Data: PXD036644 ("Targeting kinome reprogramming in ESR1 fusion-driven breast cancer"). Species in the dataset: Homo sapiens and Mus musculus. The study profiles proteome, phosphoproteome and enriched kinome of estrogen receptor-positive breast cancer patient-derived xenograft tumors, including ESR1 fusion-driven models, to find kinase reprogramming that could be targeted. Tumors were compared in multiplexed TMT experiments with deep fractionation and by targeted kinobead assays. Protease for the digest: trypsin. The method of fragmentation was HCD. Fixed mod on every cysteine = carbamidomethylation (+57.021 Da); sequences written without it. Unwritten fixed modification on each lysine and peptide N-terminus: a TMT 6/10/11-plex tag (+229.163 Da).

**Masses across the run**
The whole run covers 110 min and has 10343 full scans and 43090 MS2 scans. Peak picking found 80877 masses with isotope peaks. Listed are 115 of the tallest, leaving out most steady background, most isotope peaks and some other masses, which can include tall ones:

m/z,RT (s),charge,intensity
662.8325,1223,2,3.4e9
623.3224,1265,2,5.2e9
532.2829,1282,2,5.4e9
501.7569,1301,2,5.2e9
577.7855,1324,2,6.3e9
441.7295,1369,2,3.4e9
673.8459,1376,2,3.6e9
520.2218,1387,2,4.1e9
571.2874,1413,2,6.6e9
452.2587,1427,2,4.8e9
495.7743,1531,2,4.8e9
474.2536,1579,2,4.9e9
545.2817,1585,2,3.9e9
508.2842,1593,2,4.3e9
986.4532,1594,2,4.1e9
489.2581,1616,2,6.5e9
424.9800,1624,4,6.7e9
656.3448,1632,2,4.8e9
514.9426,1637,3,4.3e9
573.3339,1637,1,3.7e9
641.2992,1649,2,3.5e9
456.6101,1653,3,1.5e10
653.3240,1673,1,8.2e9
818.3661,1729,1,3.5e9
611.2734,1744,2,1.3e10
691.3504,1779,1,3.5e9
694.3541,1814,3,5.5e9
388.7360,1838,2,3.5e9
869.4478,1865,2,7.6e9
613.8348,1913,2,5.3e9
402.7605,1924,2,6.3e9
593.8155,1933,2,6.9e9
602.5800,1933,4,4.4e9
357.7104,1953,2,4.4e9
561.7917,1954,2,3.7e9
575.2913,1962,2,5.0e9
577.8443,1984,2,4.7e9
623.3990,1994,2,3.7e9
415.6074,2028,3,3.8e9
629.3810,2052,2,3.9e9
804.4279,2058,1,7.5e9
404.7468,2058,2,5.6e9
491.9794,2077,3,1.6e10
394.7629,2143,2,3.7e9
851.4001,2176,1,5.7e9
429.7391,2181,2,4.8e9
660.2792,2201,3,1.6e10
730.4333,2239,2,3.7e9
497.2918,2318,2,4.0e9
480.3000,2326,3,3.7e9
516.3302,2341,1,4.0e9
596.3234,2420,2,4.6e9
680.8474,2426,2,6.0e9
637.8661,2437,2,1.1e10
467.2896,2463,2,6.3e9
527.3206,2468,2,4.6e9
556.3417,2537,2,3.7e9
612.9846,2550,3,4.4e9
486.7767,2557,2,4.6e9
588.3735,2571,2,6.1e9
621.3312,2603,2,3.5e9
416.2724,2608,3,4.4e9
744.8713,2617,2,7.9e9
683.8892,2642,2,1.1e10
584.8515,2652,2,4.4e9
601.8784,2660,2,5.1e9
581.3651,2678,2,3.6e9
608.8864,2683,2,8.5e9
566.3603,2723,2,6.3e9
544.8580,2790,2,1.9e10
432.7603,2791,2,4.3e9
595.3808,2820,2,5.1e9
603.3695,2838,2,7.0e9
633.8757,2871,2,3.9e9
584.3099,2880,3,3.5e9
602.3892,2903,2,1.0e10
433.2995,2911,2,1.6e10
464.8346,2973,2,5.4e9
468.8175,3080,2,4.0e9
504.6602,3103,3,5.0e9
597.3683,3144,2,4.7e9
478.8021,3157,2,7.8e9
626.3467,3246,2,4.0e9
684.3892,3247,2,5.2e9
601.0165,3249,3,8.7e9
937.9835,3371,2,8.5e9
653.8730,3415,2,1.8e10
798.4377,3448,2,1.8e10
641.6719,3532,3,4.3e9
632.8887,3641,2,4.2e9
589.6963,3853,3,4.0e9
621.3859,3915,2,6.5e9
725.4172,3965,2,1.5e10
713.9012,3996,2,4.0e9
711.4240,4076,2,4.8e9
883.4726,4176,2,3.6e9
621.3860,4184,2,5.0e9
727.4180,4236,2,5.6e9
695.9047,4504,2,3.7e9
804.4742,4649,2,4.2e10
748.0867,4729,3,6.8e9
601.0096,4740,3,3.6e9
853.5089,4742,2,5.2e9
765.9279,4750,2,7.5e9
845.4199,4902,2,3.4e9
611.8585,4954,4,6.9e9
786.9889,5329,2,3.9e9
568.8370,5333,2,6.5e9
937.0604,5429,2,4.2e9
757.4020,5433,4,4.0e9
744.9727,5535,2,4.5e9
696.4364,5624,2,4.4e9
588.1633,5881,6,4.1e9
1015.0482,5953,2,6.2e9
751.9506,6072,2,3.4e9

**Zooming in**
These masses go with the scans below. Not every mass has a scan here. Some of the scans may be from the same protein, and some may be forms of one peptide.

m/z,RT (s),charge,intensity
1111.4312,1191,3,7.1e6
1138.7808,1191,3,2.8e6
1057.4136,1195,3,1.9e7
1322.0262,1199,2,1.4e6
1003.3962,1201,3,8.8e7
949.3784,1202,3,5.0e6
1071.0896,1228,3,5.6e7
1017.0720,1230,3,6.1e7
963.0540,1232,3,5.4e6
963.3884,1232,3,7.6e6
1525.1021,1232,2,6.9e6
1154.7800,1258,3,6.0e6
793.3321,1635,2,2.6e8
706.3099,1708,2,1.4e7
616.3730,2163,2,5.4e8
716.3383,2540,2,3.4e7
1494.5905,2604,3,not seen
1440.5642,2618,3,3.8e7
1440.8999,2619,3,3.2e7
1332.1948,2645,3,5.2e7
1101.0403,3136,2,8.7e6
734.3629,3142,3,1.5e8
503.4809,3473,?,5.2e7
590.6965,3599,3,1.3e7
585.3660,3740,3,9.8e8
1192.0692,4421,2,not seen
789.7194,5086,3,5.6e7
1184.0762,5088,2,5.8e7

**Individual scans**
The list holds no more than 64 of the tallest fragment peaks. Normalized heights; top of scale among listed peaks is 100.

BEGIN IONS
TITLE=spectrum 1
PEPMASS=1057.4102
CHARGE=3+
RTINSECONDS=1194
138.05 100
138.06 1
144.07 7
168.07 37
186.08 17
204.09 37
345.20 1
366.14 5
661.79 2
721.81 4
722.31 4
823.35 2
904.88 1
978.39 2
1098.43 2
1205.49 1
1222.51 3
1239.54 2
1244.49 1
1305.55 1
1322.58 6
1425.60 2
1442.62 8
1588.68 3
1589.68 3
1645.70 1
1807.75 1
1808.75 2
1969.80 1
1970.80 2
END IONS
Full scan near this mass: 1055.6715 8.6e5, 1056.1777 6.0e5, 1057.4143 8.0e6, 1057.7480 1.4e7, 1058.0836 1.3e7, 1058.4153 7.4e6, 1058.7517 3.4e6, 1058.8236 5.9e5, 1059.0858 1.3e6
Rank 1: no confident match

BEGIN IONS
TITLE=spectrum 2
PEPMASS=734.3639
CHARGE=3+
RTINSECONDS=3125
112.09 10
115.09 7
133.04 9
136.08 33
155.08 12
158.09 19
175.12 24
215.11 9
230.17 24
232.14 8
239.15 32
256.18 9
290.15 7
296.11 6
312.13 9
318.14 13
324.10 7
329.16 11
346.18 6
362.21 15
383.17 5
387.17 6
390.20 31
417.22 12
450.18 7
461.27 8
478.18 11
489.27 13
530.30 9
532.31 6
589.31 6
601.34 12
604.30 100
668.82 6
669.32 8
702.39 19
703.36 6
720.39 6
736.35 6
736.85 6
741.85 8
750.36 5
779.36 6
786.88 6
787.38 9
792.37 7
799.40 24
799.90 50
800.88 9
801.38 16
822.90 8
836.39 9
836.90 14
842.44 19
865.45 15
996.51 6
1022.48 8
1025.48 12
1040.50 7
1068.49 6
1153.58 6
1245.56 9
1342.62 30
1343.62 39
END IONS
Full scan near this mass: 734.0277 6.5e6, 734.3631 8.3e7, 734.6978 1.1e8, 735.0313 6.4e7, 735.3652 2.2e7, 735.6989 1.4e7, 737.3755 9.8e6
Rank 1: CVDVRPGYCYTALANGR, high
Annotated peaks: y1 at 175.12, y2 at 232.14, y3 at 346.18, y4 at 417.22, y5 at 530.30, y6 at 601.34, y7 at 702.39, y8 at 865.45, y9 at 1025.48, y11 at 1245.56, y12 at 1342.62, y14 2+ at 799.40, b1 at 390.20, b2 at 489.27, b3 at 604.30, b4 at 703.36, b9 2+ at 668.82, b10 2+ at 750.36, b11 2+ at 800.88, b12 2+ at 836.39, y1-NH3 at 158.09, y2-NH3 at 215.11, y3-NH3 at 329.16, b5-NH3 at 842.44, b7-NH3 at 996.51, a1 at 362.21, a2 at 461.27, int PG at 155.08, int VR at 256.18, int YC-CO at 296.11, int PGY at 318.14, int YC at 324.10, int PGYC at 478.18, R-NH3 immonium at 112.09, C(cam) immonium at 133.04, Y immonium at 136.08, cleaved tag at 230.17, b9 2+ M+1 at 669.32, b11 2+ M+1 at 801.38, b12 2+ M+1 at 836.90, y12 M+1 at 1343.62

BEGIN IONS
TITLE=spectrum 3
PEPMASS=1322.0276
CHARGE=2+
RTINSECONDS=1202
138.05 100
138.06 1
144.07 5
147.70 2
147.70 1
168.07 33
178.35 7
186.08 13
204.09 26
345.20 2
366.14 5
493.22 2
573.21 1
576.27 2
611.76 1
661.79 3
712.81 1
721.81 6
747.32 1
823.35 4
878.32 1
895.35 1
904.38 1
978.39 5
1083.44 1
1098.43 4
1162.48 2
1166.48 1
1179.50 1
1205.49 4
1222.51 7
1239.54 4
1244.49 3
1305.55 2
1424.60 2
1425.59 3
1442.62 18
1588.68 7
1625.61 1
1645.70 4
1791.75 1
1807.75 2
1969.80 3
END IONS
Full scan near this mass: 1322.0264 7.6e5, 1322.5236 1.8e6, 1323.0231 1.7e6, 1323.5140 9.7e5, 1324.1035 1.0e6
Rank 1: DACGN(HexNAc3Hex4Fuc1)GTCR, fairly high
Annotated peaks: y4 at 493.22, y8 at 895.35, b1 at 345.20, b3 at 576.27, b5 at 747.32, y8-NH3 at 878.32, oxonium HexNAc fragment at 138.05, oxonium HexNAc fragment at 144.07, oxonium HexNAc-2H2O at 168.07, oxonium HexNAc-H2O at 186.08, oxonium HexNAc at 204.09, oxonium HexHexNAc at 366.14, Y1 2+ at 721.81, Y2 2+ at 823.35, Y3 2+ at 904.38, Y0 at 1239.54, Y1 at 1442.62, Y1+Fuc at 1588.68, Y2 at 1645.70, Y2+Fuc at 1791.75, Y3 at 1807.75, Y4 at 1969.80

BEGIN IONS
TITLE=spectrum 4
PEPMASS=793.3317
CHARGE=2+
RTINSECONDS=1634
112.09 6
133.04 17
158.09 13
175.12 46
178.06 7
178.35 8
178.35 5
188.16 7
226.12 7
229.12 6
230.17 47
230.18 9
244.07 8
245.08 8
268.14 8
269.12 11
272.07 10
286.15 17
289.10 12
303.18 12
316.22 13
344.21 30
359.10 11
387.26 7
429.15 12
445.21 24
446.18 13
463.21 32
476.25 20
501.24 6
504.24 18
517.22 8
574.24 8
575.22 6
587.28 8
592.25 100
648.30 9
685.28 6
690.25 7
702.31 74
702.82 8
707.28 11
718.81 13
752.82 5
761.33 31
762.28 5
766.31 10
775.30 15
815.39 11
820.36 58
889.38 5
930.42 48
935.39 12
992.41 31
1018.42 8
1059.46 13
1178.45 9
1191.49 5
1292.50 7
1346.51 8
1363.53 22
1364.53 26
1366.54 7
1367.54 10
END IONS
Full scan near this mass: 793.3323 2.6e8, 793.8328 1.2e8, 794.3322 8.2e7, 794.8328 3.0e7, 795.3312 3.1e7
Rank 1: NCM(ox)DIDECQR, high
Annotated peaks: y1 at 175.12, y2 at 303.18, y3 at 463.21, y4 at 592.25, y5 at 707.28, y6 at 820.36, y7 at 935.39, b1 at 344.21, b2 at 504.24, b4 at 766.31, y1-NH3 at 158.09, y2-NH3 at 286.15, y3-NH3 at 446.18, y4-H2O at 574.24, y4-NH3 at 575.22, y5-NH3 at 690.25, y8-CH4SO at 1018.42, y9-CH4SO at 1178.45, b3-CH4SO at 587.28, b4-CH4SO at 702.31, b5-CH4SO at 815.39, b6-CH4SO at 930.42, b7-CH4SO at 1059.46, a1 at 316.22, a2 at 476.25, p-CH4SO 2+ at 761.33, int DI at 229.12, int DE at 245.08, int CQ at 289.10, R-NH3 immonium at 112.09, C(cam) immonium at 133.04, cleaved tag at 230.17

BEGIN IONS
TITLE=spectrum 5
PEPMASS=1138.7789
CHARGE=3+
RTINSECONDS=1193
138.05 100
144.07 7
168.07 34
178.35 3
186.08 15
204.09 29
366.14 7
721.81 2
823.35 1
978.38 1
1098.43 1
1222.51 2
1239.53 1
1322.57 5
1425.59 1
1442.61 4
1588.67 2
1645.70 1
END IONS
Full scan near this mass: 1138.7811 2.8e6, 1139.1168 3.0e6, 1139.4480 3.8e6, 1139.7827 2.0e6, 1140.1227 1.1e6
Rank 1: not identified

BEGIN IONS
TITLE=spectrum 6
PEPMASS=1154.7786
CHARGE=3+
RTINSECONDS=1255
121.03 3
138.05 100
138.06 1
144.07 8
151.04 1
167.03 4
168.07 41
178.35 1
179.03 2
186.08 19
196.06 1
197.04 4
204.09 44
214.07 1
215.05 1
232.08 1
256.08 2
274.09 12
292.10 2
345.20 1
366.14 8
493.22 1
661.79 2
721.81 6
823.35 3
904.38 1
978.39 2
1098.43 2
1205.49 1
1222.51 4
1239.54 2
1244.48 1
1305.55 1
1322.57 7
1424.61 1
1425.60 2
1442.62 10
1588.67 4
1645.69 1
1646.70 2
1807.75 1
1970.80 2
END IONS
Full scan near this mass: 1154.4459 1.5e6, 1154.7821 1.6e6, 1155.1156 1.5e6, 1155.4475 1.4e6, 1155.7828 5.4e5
Rank 1: DACGN(HexNAc4Hex6Fuc1NeuAc1)GTCR at M+1, fairly high
Annotated peaks: y4 at 493.22, b1 at 345.20, oxonium HexNAc fragment at 138.05, oxonium HexNAc fragment at 144.07, oxonium HexNAc-2H2O at 168.07, oxonium HexNAc-H2O at 186.08, oxonium HexNAc at 204.09, oxonium NeuAc-H2O at 274.09, oxonium NeuAc at 292.10, oxonium HexHexNAc at 366.14, Y1 2+ at 721.81, Y2 2+ at 823.35, Y3 2+ at 904.38, Y0 at 1239.54, Y1 at 1442.62, Y1+Fuc at 1588.67, Y2 at 1645.69, Y3 at 1807.75, Y2 M+1 at 1646.70

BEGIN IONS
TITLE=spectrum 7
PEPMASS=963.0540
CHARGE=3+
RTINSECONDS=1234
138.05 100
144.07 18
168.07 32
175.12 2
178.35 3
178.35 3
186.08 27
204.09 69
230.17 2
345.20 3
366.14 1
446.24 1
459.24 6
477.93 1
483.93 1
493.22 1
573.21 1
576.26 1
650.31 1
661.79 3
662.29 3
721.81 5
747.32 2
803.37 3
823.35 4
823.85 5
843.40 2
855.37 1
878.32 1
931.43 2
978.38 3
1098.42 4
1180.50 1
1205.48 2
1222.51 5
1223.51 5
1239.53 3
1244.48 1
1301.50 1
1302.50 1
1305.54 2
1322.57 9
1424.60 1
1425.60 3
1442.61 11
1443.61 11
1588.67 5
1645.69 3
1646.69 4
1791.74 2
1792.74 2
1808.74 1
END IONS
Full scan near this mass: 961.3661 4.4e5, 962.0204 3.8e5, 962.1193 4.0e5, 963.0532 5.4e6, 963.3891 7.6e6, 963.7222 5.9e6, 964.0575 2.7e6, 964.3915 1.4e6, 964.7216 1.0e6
Rank 1: DACGN(HexNAc5Hex3Fuc1)GTCR, fairly high
Annotated peaks: y1 at 175.12, y4 at 493.22, b1 at 345.20, b3 at 576.26, b5 at 747.32, y8-NH3 at 878.32, oxonium HexNAc fragment at 138.05, oxonium HexNAc fragment at 144.07, oxonium HexNAc-2H2O at 168.07, oxonium HexNAc-H2O at 186.08, oxonium HexNAc at 204.09, oxonium HexHexNAc at 366.14, Y1 2+ at 721.81, Y2 2+ at 823.35, Y0 at 1239.53, Y1 at 1442.61, Y1+Fuc at 1588.67, Y2 at 1645.69, Y2+Fuc at 1791.74, cleaved tag at 230.17, Y2 2+ M+1 at 823.85, Y1 M+1 at 1443.61, Y2 M+1 at 1646.69, Y2+Fuc M+1 at 1792.74

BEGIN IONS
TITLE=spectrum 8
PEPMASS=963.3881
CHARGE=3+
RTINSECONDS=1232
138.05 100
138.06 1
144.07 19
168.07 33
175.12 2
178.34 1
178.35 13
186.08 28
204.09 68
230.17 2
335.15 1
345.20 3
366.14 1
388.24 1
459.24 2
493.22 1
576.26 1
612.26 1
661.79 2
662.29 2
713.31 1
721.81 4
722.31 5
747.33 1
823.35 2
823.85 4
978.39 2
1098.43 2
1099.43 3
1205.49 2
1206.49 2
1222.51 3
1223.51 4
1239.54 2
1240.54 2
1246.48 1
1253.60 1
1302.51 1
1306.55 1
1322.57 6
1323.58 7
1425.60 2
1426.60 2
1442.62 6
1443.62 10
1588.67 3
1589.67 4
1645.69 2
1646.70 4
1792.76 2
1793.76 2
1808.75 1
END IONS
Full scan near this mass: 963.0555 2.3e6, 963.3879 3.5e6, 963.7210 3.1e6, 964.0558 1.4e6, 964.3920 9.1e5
Rank 1: DACGN(HexNAc5Hex3Fuc1)GTCR at M+1, fairly high
Annotated peaks: y1 at 175.12, y2 at 335.15, y4 at 493.22, b1 at 345.20, b3 at 576.26, b5 at 747.33, a2 at 388.24, oxonium HexNAc fragment at 138.05, oxonium HexNAc fragment at 144.07, oxonium HexNAc-2H2O at 168.07, oxonium HexNAc-H2O at 186.08, oxonium HexNAc at 204.09, oxonium HexHexNAc at 366.14, Y1 2+ at 721.81, Y2 2+ at 823.35, Y0 at 1239.54, Y1 at 1442.62, Y1+Fuc at 1588.67, Y2 at 1645.69, cleaved tag at 230.17, Y1 2+ M+1 at 722.31, Y2 2+ M+1 at 823.85, Y0 M+1 at 1240.54, Y1 M+1 at 1443.62, Y1+Fuc M+1 at 1589.67, Y2 M+1 at 1646.70

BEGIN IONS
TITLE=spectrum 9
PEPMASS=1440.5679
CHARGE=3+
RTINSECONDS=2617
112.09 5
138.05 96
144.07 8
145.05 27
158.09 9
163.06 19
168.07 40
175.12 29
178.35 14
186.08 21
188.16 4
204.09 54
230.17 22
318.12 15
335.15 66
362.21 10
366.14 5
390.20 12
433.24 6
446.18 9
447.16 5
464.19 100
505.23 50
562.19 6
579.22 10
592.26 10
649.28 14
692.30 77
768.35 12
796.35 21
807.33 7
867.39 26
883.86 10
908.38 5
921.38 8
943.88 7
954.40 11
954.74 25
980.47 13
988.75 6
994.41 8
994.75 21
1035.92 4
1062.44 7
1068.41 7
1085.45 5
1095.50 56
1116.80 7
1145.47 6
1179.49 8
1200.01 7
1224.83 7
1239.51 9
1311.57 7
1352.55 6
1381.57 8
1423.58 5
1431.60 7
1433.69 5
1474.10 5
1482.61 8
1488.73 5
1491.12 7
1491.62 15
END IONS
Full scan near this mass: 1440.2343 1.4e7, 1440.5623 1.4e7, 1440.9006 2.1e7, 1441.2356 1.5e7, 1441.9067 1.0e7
Rank 1: unassigned

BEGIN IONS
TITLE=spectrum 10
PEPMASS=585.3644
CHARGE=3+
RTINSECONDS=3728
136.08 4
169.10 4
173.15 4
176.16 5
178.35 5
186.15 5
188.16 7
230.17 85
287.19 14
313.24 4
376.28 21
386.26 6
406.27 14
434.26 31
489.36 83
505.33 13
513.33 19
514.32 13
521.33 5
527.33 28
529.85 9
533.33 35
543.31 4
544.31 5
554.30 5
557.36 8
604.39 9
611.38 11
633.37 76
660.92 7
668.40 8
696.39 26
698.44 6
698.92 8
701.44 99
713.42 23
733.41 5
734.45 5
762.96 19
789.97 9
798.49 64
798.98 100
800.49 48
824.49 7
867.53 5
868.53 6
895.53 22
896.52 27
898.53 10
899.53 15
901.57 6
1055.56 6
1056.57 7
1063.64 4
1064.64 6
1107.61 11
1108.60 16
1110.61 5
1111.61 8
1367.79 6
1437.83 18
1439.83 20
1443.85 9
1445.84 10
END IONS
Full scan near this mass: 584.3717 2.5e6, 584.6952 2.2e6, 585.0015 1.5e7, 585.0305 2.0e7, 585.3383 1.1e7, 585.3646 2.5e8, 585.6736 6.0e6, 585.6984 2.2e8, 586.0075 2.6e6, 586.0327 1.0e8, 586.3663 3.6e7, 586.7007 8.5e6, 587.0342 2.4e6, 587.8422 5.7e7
Rank 1: GFVYKPDLK, high
Annotated peaks: y1 at 376.28, y2 at 489.36, y3 at 604.39, y4 at 701.44, y5 2+ at 529.85, y6 2+ at 611.38, y7 2+ at 660.92, y8 2+ at 734.45, b1 at 287.19, b2 at 434.26, b3 at 533.33, b4 at 696.39, b5 2+ at 527.33, b7 2+ at 633.37, a2 at 406.27, a3 at 505.33, a4 at 668.40, int YK at 521.33, int YKPD at 733.41, Y immonium at 136.08, cleaved tag at 230.17
Likely also present: GVAGAIPAAYVHIER, charge 3, m/z 585.00; its peaks: b2 at 386.26, b4 at 514.32, y4 at 554.30, b6 at 698.44, y9 at 1055.56

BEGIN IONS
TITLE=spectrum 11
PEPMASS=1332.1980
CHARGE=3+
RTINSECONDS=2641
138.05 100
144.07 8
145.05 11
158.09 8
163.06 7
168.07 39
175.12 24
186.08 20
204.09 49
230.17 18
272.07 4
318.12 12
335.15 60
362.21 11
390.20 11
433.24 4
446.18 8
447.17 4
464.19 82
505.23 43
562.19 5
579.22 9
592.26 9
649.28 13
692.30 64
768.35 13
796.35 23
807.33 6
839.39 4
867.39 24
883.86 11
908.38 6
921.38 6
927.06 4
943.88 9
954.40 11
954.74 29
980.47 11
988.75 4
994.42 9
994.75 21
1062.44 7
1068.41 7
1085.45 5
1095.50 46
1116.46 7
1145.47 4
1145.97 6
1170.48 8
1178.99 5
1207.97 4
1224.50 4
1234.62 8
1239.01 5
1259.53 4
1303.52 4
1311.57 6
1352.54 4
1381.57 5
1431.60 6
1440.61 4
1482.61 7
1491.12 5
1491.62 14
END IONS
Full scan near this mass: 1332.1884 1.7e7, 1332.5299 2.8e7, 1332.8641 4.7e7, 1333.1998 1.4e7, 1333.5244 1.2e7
Rank 1: unknown

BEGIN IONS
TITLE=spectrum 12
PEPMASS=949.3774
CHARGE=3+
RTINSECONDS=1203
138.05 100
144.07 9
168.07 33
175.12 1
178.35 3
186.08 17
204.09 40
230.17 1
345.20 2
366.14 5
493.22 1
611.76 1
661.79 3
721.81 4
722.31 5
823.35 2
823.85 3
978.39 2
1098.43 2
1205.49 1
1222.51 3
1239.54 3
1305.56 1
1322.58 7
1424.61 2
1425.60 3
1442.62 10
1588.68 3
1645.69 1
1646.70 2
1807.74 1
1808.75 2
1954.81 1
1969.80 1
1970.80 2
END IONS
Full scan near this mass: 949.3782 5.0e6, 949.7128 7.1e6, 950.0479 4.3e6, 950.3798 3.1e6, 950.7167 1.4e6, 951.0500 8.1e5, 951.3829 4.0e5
Rank 1: DACGN(HexNAc4Hex4Fuc1)GTCR, fairly high
Annotated peaks: y1 at 175.12, y4 at 493.22, b1 at 345.20, oxonium HexNAc fragment at 138.05, oxonium HexNAc fragment at 144.07, oxonium HexNAc-2H2O at 168.07, oxonium HexNAc-H2O at 186.08, oxonium HexNAc at 204.09, oxonium HexHexNAc at 366.14, Y1 2+ at 721.81, Y2 2+ at 823.35, Y0 at 1239.54, Y1 at 1442.62, Y1+Fuc at 1588.68, Y2 at 1645.69, Y3 at 1807.74, Y4 at 1969.80, cleaved tag at 230.17, Y1 2+ M+1 at 722.31, Y2 2+ M+1 at 823.85, Y2 M+1 at 1646.70, Y3 M+1 at 1808.75, Y4 M+1 at 1970.80

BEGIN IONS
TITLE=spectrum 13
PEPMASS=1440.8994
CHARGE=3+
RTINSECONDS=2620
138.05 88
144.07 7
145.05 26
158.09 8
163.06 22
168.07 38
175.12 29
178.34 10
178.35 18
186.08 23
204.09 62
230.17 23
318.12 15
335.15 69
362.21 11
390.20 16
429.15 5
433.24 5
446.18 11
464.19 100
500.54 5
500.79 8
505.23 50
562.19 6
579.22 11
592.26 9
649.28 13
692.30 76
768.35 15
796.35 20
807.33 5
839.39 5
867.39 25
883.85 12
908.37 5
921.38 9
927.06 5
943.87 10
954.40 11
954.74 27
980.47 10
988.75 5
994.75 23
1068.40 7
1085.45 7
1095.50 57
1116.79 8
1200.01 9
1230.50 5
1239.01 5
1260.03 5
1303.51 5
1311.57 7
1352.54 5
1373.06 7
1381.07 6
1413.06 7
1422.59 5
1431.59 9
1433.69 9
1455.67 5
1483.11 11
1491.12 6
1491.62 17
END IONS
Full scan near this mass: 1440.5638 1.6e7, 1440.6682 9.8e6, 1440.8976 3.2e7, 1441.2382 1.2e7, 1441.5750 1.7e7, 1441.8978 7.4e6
Rank 1: unknown

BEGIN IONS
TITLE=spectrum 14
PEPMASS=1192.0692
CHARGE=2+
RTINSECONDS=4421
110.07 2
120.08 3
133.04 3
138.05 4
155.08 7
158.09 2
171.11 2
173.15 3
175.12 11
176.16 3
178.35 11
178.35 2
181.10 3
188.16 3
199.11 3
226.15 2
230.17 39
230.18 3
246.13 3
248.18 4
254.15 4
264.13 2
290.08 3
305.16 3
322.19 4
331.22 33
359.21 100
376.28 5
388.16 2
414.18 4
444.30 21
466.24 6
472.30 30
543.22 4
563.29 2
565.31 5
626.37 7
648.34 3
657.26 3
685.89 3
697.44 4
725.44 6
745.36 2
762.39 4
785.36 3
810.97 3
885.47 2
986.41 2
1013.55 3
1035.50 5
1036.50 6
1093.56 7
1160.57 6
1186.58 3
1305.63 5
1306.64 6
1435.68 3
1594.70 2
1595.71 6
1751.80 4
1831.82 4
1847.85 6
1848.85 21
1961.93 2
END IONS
Rank 1: EIPGVCENGVCINM(ox)VGSFR, high
Annotated peaks: y1 at 175.12, y2 at 322.19, y4 at 466.24, y5 at 565.31, b1 at 359.21, b2 at 472.30, b4 at 626.37, b5 at 725.44, b6 at 885.47, y1-NH3 at 158.09, y2-NH3 at 305.16, y6-CH4SO at 648.34, y7-CH4SO at 762.39, y9-CH4SO at 1035.50, y12-CH4SO at 1305.63, y14-CH4SO at 1594.70, y17-CH4SO at 1847.85, a1 at 331.22, a2 at 444.30, a5 at 697.44, int PG at 155.08, int PGV at 254.15, int CE at 290.08, int CIN at 388.16, int PGVC at 414.18, int PGVCE at 543.22, int PGVCEN at 657.26, F immonium at 120.08, C(cam) immonium at 133.04, cleaved tag at 230.17, y9-CH4SO M+1 at 1036.50, y12-CH4SO M+1 at 1306.64

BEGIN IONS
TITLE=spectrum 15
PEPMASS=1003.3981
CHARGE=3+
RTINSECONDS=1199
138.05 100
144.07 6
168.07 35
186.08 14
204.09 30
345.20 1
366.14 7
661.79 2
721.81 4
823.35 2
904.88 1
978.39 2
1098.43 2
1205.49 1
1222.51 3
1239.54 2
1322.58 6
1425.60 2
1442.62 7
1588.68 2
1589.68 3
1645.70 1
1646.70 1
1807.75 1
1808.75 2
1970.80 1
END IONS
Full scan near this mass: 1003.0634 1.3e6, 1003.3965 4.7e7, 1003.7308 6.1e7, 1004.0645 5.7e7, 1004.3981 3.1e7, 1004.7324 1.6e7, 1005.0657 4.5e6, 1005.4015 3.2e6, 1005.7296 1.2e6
Rank 1: none found

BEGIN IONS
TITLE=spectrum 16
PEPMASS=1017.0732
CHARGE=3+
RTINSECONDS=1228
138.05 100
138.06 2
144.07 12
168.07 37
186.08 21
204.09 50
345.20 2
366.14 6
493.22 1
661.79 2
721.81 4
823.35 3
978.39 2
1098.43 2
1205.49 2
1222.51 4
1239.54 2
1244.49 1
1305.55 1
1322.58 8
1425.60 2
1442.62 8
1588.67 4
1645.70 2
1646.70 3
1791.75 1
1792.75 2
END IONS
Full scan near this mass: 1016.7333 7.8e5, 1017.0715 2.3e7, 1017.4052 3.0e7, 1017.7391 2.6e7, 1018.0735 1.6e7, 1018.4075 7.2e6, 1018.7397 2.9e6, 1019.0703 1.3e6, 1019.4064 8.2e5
Rank 1: DACGN(HexNAc5Hex4Fuc1)GTCR, fairly high
Annotated peaks: y4 at 493.22, b1 at 345.20, oxonium HexNAc fragment at 138.05, oxonium HexNAc fragment at 144.07, oxonium HexNAc-2H2O at 168.07, oxonium HexNAc-H2O at 186.08, oxonium HexNAc at 204.09, oxonium HexHexNAc at 366.14, Y1 2+ at 721.81, Y2 2+ at 823.35, Y0 at 1239.54, Y1 at 1442.62, Y1+Fuc at 1588.67, Y2 at 1645.70, Y2+Fuc at 1791.75, Y2 M+1 at 1646.70, Y2+Fuc M+1 at 1792.75

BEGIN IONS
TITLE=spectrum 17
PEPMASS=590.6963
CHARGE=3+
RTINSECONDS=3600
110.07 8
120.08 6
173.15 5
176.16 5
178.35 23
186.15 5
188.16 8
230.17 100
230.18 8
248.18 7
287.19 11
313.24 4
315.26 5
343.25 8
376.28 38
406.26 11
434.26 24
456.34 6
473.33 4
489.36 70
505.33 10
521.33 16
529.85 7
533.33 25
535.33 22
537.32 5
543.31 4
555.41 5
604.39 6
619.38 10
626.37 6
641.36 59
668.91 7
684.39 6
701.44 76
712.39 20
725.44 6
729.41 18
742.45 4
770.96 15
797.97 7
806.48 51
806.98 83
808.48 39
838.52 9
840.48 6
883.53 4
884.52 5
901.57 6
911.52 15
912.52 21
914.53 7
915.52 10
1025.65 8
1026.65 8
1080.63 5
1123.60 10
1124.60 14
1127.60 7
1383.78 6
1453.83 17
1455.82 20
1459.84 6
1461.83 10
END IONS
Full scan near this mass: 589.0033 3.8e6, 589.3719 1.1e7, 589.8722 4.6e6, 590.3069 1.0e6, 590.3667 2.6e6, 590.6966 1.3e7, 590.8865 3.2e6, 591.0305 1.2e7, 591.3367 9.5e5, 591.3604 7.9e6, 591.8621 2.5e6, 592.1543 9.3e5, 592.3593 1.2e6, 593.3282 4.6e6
Rank 1: no reliable match

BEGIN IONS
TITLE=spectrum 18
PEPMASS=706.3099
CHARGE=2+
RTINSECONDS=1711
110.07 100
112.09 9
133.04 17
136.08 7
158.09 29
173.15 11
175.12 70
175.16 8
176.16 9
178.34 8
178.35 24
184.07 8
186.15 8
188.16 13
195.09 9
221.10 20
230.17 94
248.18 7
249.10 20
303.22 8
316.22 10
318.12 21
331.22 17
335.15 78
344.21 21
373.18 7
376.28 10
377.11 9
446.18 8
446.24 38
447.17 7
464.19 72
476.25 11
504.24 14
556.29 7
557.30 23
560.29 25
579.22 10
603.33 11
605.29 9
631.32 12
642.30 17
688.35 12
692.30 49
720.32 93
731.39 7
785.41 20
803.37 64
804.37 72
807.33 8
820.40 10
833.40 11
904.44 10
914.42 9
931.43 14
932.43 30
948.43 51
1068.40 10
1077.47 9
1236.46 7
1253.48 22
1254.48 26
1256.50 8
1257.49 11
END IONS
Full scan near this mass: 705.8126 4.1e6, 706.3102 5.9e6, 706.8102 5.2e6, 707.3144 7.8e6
Rank 1: NCTDIDECR, high
Annotated peaks: y1 at 175.12, y2 at 335.15, y3 at 464.19, y4 at 579.22, y5 at 692.30, y6 at 807.33, y8 at 1068.40, b1 at 344.21, b2 at 504.24, b3 at 605.29, b4 at 720.32, b5 at 833.40, b6 at 948.43, b7 at 1077.47, y1-NH3 at 158.09, y2-NH3 at 318.12, y3-H2O at 446.18, y3-NH3 at 447.17, a1 at 316.22, a2 at 476.25, int CTD at 377.11, R-NH3 immonium at 112.09, C(cam) immonium at 133.04, cleaved tag at 230.17

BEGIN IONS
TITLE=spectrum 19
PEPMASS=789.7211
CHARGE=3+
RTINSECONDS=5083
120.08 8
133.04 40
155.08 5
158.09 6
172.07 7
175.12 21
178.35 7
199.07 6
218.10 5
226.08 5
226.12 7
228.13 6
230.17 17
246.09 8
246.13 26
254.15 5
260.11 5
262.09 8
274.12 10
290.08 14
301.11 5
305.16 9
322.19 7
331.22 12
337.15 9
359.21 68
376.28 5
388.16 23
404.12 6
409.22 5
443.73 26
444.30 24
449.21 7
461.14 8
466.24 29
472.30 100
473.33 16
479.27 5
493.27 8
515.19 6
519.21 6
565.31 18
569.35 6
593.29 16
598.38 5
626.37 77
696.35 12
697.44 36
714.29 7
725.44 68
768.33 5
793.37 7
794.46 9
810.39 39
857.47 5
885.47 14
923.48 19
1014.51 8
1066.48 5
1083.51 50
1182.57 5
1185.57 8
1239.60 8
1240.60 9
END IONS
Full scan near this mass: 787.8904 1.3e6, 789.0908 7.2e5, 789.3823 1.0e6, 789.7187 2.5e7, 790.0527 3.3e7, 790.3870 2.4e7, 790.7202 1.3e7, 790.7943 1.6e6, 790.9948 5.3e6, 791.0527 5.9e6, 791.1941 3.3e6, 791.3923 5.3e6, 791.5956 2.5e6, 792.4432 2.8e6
Relative to scan 14, this peptide measures about 15.98 Da lighter. The peaks in common include that scan's b2, b4, b5, b6, y1, y2, y4 and y5.
Rank 1: EIPGVCENGVCINMVGSFR, high
Annotated peaks: y1 at 175.12, y2 at 322.19, y3 at 409.22, y4 at 466.24, y5 at 565.31, y6 at 696.35, y7 at 810.39, y8 at 923.48, y9 at 1083.51, y10 at 1182.57, y11 at 1239.60, b1 at 359.21, b2 at 472.30, b3 at 569.35, b4 at 626.37, b5 at 725.44, b6 at 885.47, b7 at 1014.51, b9 at 1185.57, y1-NH3 at 158.09, y2-NH3 at 305.16, y4-NH3 at 449.21, y7-NH3 at 793.37, y9-NH3 at 1066.48, a1 at 331.22, a2 at 444.30, a4 at 598.38, a5 at 697.44, a6 at 857.47, int PG at 155.08, int NG at 172.07, int NM-CO at 218.10, int IN at 228.13, int NM at 246.09, int CI-CO at 246.13, int PGV at 254.15, int VC at 260.11, int CE-CO at 262.09, int CI at 274.12, int CE at 290.08, int ENG at 301.11, int CIN at 388.16, int CEN at 404.12, int CENG at 461.14, int CINM at 519.21, F immonium at 120.08, C(cam) immonium at 133.04, cleaved tag at 230.17, y11 M+1 at 1240.60

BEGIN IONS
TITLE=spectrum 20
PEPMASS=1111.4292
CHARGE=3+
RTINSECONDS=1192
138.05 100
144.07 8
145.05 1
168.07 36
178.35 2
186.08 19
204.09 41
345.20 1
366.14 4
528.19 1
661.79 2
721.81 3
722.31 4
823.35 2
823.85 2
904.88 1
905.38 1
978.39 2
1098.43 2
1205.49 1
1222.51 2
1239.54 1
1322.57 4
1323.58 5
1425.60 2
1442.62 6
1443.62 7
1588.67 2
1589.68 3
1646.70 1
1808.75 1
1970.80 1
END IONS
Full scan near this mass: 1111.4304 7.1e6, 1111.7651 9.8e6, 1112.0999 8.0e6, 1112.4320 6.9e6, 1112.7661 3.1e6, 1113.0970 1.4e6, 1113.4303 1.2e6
Rank 1: DACGN(HexNAc4Hex7Fuc1)GTCR, fairly high
Annotated peaks: b1 at 345.20, b7 at 905.38, oxonium HexNAc fragment at 138.05, oxonium HexNAc fragment at 144.07, oxonium HexNAc-2H2O at 168.07, oxonium HexNAc-H2O at 186.08, oxonium HexNAc at 204.09, oxonium HexHexNAc at 366.14, oxonium Hex2HexNAc at 528.19, Y1 2+ at 721.81, Y2 2+ at 823.35, Y0 at 1239.54, Y1 at 1442.62, Y1+Fuc at 1588.67, Y1 2+ M+1 at 722.31, Y2 2+ M+1 at 823.85, Y1 M+1 at 1443.62, Y1+Fuc M+1 at 1589.68

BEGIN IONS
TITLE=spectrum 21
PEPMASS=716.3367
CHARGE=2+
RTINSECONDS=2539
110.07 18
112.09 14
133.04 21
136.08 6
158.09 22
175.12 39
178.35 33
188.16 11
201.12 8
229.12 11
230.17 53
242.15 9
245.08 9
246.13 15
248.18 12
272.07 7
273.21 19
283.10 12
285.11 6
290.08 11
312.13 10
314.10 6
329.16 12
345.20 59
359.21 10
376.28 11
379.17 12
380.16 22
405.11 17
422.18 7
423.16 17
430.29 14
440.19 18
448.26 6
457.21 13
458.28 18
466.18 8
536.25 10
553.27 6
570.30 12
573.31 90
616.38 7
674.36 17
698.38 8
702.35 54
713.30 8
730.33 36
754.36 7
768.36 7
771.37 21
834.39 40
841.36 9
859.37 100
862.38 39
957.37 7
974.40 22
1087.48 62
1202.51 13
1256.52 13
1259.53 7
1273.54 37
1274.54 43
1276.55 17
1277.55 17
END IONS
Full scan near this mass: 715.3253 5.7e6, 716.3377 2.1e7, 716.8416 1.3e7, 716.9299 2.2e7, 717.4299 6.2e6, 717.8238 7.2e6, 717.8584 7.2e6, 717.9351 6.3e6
Rank 1: DIDECLQN(-nh3)GR, medium
Annotated peaks: y1 at 175.12, y3 at 329.16, y4 at 457.21, y5 at 570.30, y6 at 730.33, y7 at 859.37, y8 at 974.40, y9 at 1087.48, b1 at 345.20, b2 at 458.28, b3 at 573.31, b4 at 702.35, b5 at 862.38, y1-NH3 at 158.09, y3-NH3 at 312.13, y4-NH3 at 440.19, y5-NH3 at 553.27, y6-NH3 at 713.30, y7-H2O at 841.36, y8-NH3 at 957.37, a2 at 430.29, a4 at 674.36, a5 at 834.39, int ID-CO at 201.12, int ID at 229.12, int LQ at 242.15, int DE at 245.08, int EC-H2O at 272.07, int QN(-nh3)G at 283.10, int EC at 290.08, int DEC at 405.11, R-NH3 immonium at 112.09, C(cam) immonium at 133.04, cleaved tag at 230.17

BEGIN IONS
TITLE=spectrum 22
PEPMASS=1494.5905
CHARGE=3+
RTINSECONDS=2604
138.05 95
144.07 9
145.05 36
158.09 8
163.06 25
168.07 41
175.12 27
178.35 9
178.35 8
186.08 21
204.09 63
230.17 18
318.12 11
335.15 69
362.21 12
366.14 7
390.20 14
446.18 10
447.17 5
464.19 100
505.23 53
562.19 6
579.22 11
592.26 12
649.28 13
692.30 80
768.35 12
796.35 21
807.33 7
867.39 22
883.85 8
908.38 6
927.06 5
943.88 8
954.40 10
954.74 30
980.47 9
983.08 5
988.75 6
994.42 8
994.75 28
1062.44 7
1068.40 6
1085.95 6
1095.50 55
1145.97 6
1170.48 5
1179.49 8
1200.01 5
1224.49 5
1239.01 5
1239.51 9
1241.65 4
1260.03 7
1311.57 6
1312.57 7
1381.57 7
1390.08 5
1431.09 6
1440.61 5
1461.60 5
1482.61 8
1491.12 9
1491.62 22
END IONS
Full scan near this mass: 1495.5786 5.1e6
Rank 1: unidentified

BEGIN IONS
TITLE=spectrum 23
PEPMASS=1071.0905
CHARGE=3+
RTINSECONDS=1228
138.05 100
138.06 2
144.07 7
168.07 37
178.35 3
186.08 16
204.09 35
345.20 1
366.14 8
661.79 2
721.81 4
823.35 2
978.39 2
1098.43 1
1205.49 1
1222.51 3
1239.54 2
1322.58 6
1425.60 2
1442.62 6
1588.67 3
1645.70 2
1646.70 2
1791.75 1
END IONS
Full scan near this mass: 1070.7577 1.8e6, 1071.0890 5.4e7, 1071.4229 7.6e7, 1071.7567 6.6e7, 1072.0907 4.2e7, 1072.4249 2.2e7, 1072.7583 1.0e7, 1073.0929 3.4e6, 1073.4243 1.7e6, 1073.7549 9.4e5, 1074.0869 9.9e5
Rank 1: unknown

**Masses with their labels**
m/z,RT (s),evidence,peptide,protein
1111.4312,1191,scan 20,DACGN(HexNAc4Hex7Fuc1)GTCR,Fbn1
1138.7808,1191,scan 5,unassigned,-
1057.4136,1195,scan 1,unassigned,-
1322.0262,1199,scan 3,DACGN(HexNAc3Hex4Fuc1)GTCR,Fbn1
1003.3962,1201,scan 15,unassigned,-
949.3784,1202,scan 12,DACGN(HexNAc4Hex4Fuc1)GTCR,Fbn1
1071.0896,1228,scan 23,unassigned,-
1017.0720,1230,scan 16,DACGN(HexNAc5Hex4Fuc1)GTCR,Fbn1
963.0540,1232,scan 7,DACGN(HexNAc5Hex3Fuc1)GTCR,Fbn1
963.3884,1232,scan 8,DACGN(HexNAc5Hex3Fuc1)GTCR at M+1,Fbn1
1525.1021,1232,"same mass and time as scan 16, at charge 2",DACGN(HexNAc5Hex4Fuc1)GTCR,Fbn1
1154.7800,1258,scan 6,DACGN(HexNAc4Hex6Fuc1NeuAc1)GTCR at M+1,Fbn1
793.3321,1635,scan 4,NCM(ox)DIDECQR,Fbn1
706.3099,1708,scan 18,NCTDIDECR,Fbn1 (or a close relative)
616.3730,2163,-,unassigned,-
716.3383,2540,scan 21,DIDECLQN(-nh3)GR (uncertain),"Fbn1, if the peptide is right"
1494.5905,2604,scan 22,unassigned,-
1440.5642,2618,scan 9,unassigned,-
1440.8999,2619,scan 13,unassigned,-
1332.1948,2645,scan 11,unassigned,-
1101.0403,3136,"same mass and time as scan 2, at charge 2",CVDVRPGYCYTALANGR,Fbn1
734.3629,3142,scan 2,CVDVRPGYCYTALANGR,Fbn1
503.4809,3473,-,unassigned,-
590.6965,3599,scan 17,unassigned,-
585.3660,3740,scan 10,GFVYKPDLK,Fbn1
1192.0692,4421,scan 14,EIPGVCENGVCINM(ox)VGSFR,Fbn1
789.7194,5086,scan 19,EIPGVCENGVCINMVGSFR,Fbn1
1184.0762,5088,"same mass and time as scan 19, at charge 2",EIPGVCENGVCINMVGSFR,Fbn1

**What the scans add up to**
- Scans 2, 3, 4, 6, 7, 8, 10, 12, 14, 16, 18, 19 and 20: 6 peptides of Fibrillin-1 (Fbn1, Q61554, Mus musculus). These scans cover residues 328-344, 797-805, 1069-1077, 1112-1121, 1774-1792 and 1900-1908 of its 2873 residues. 1 of the peptides could also come from a close relative. Scan 21 may belong here too.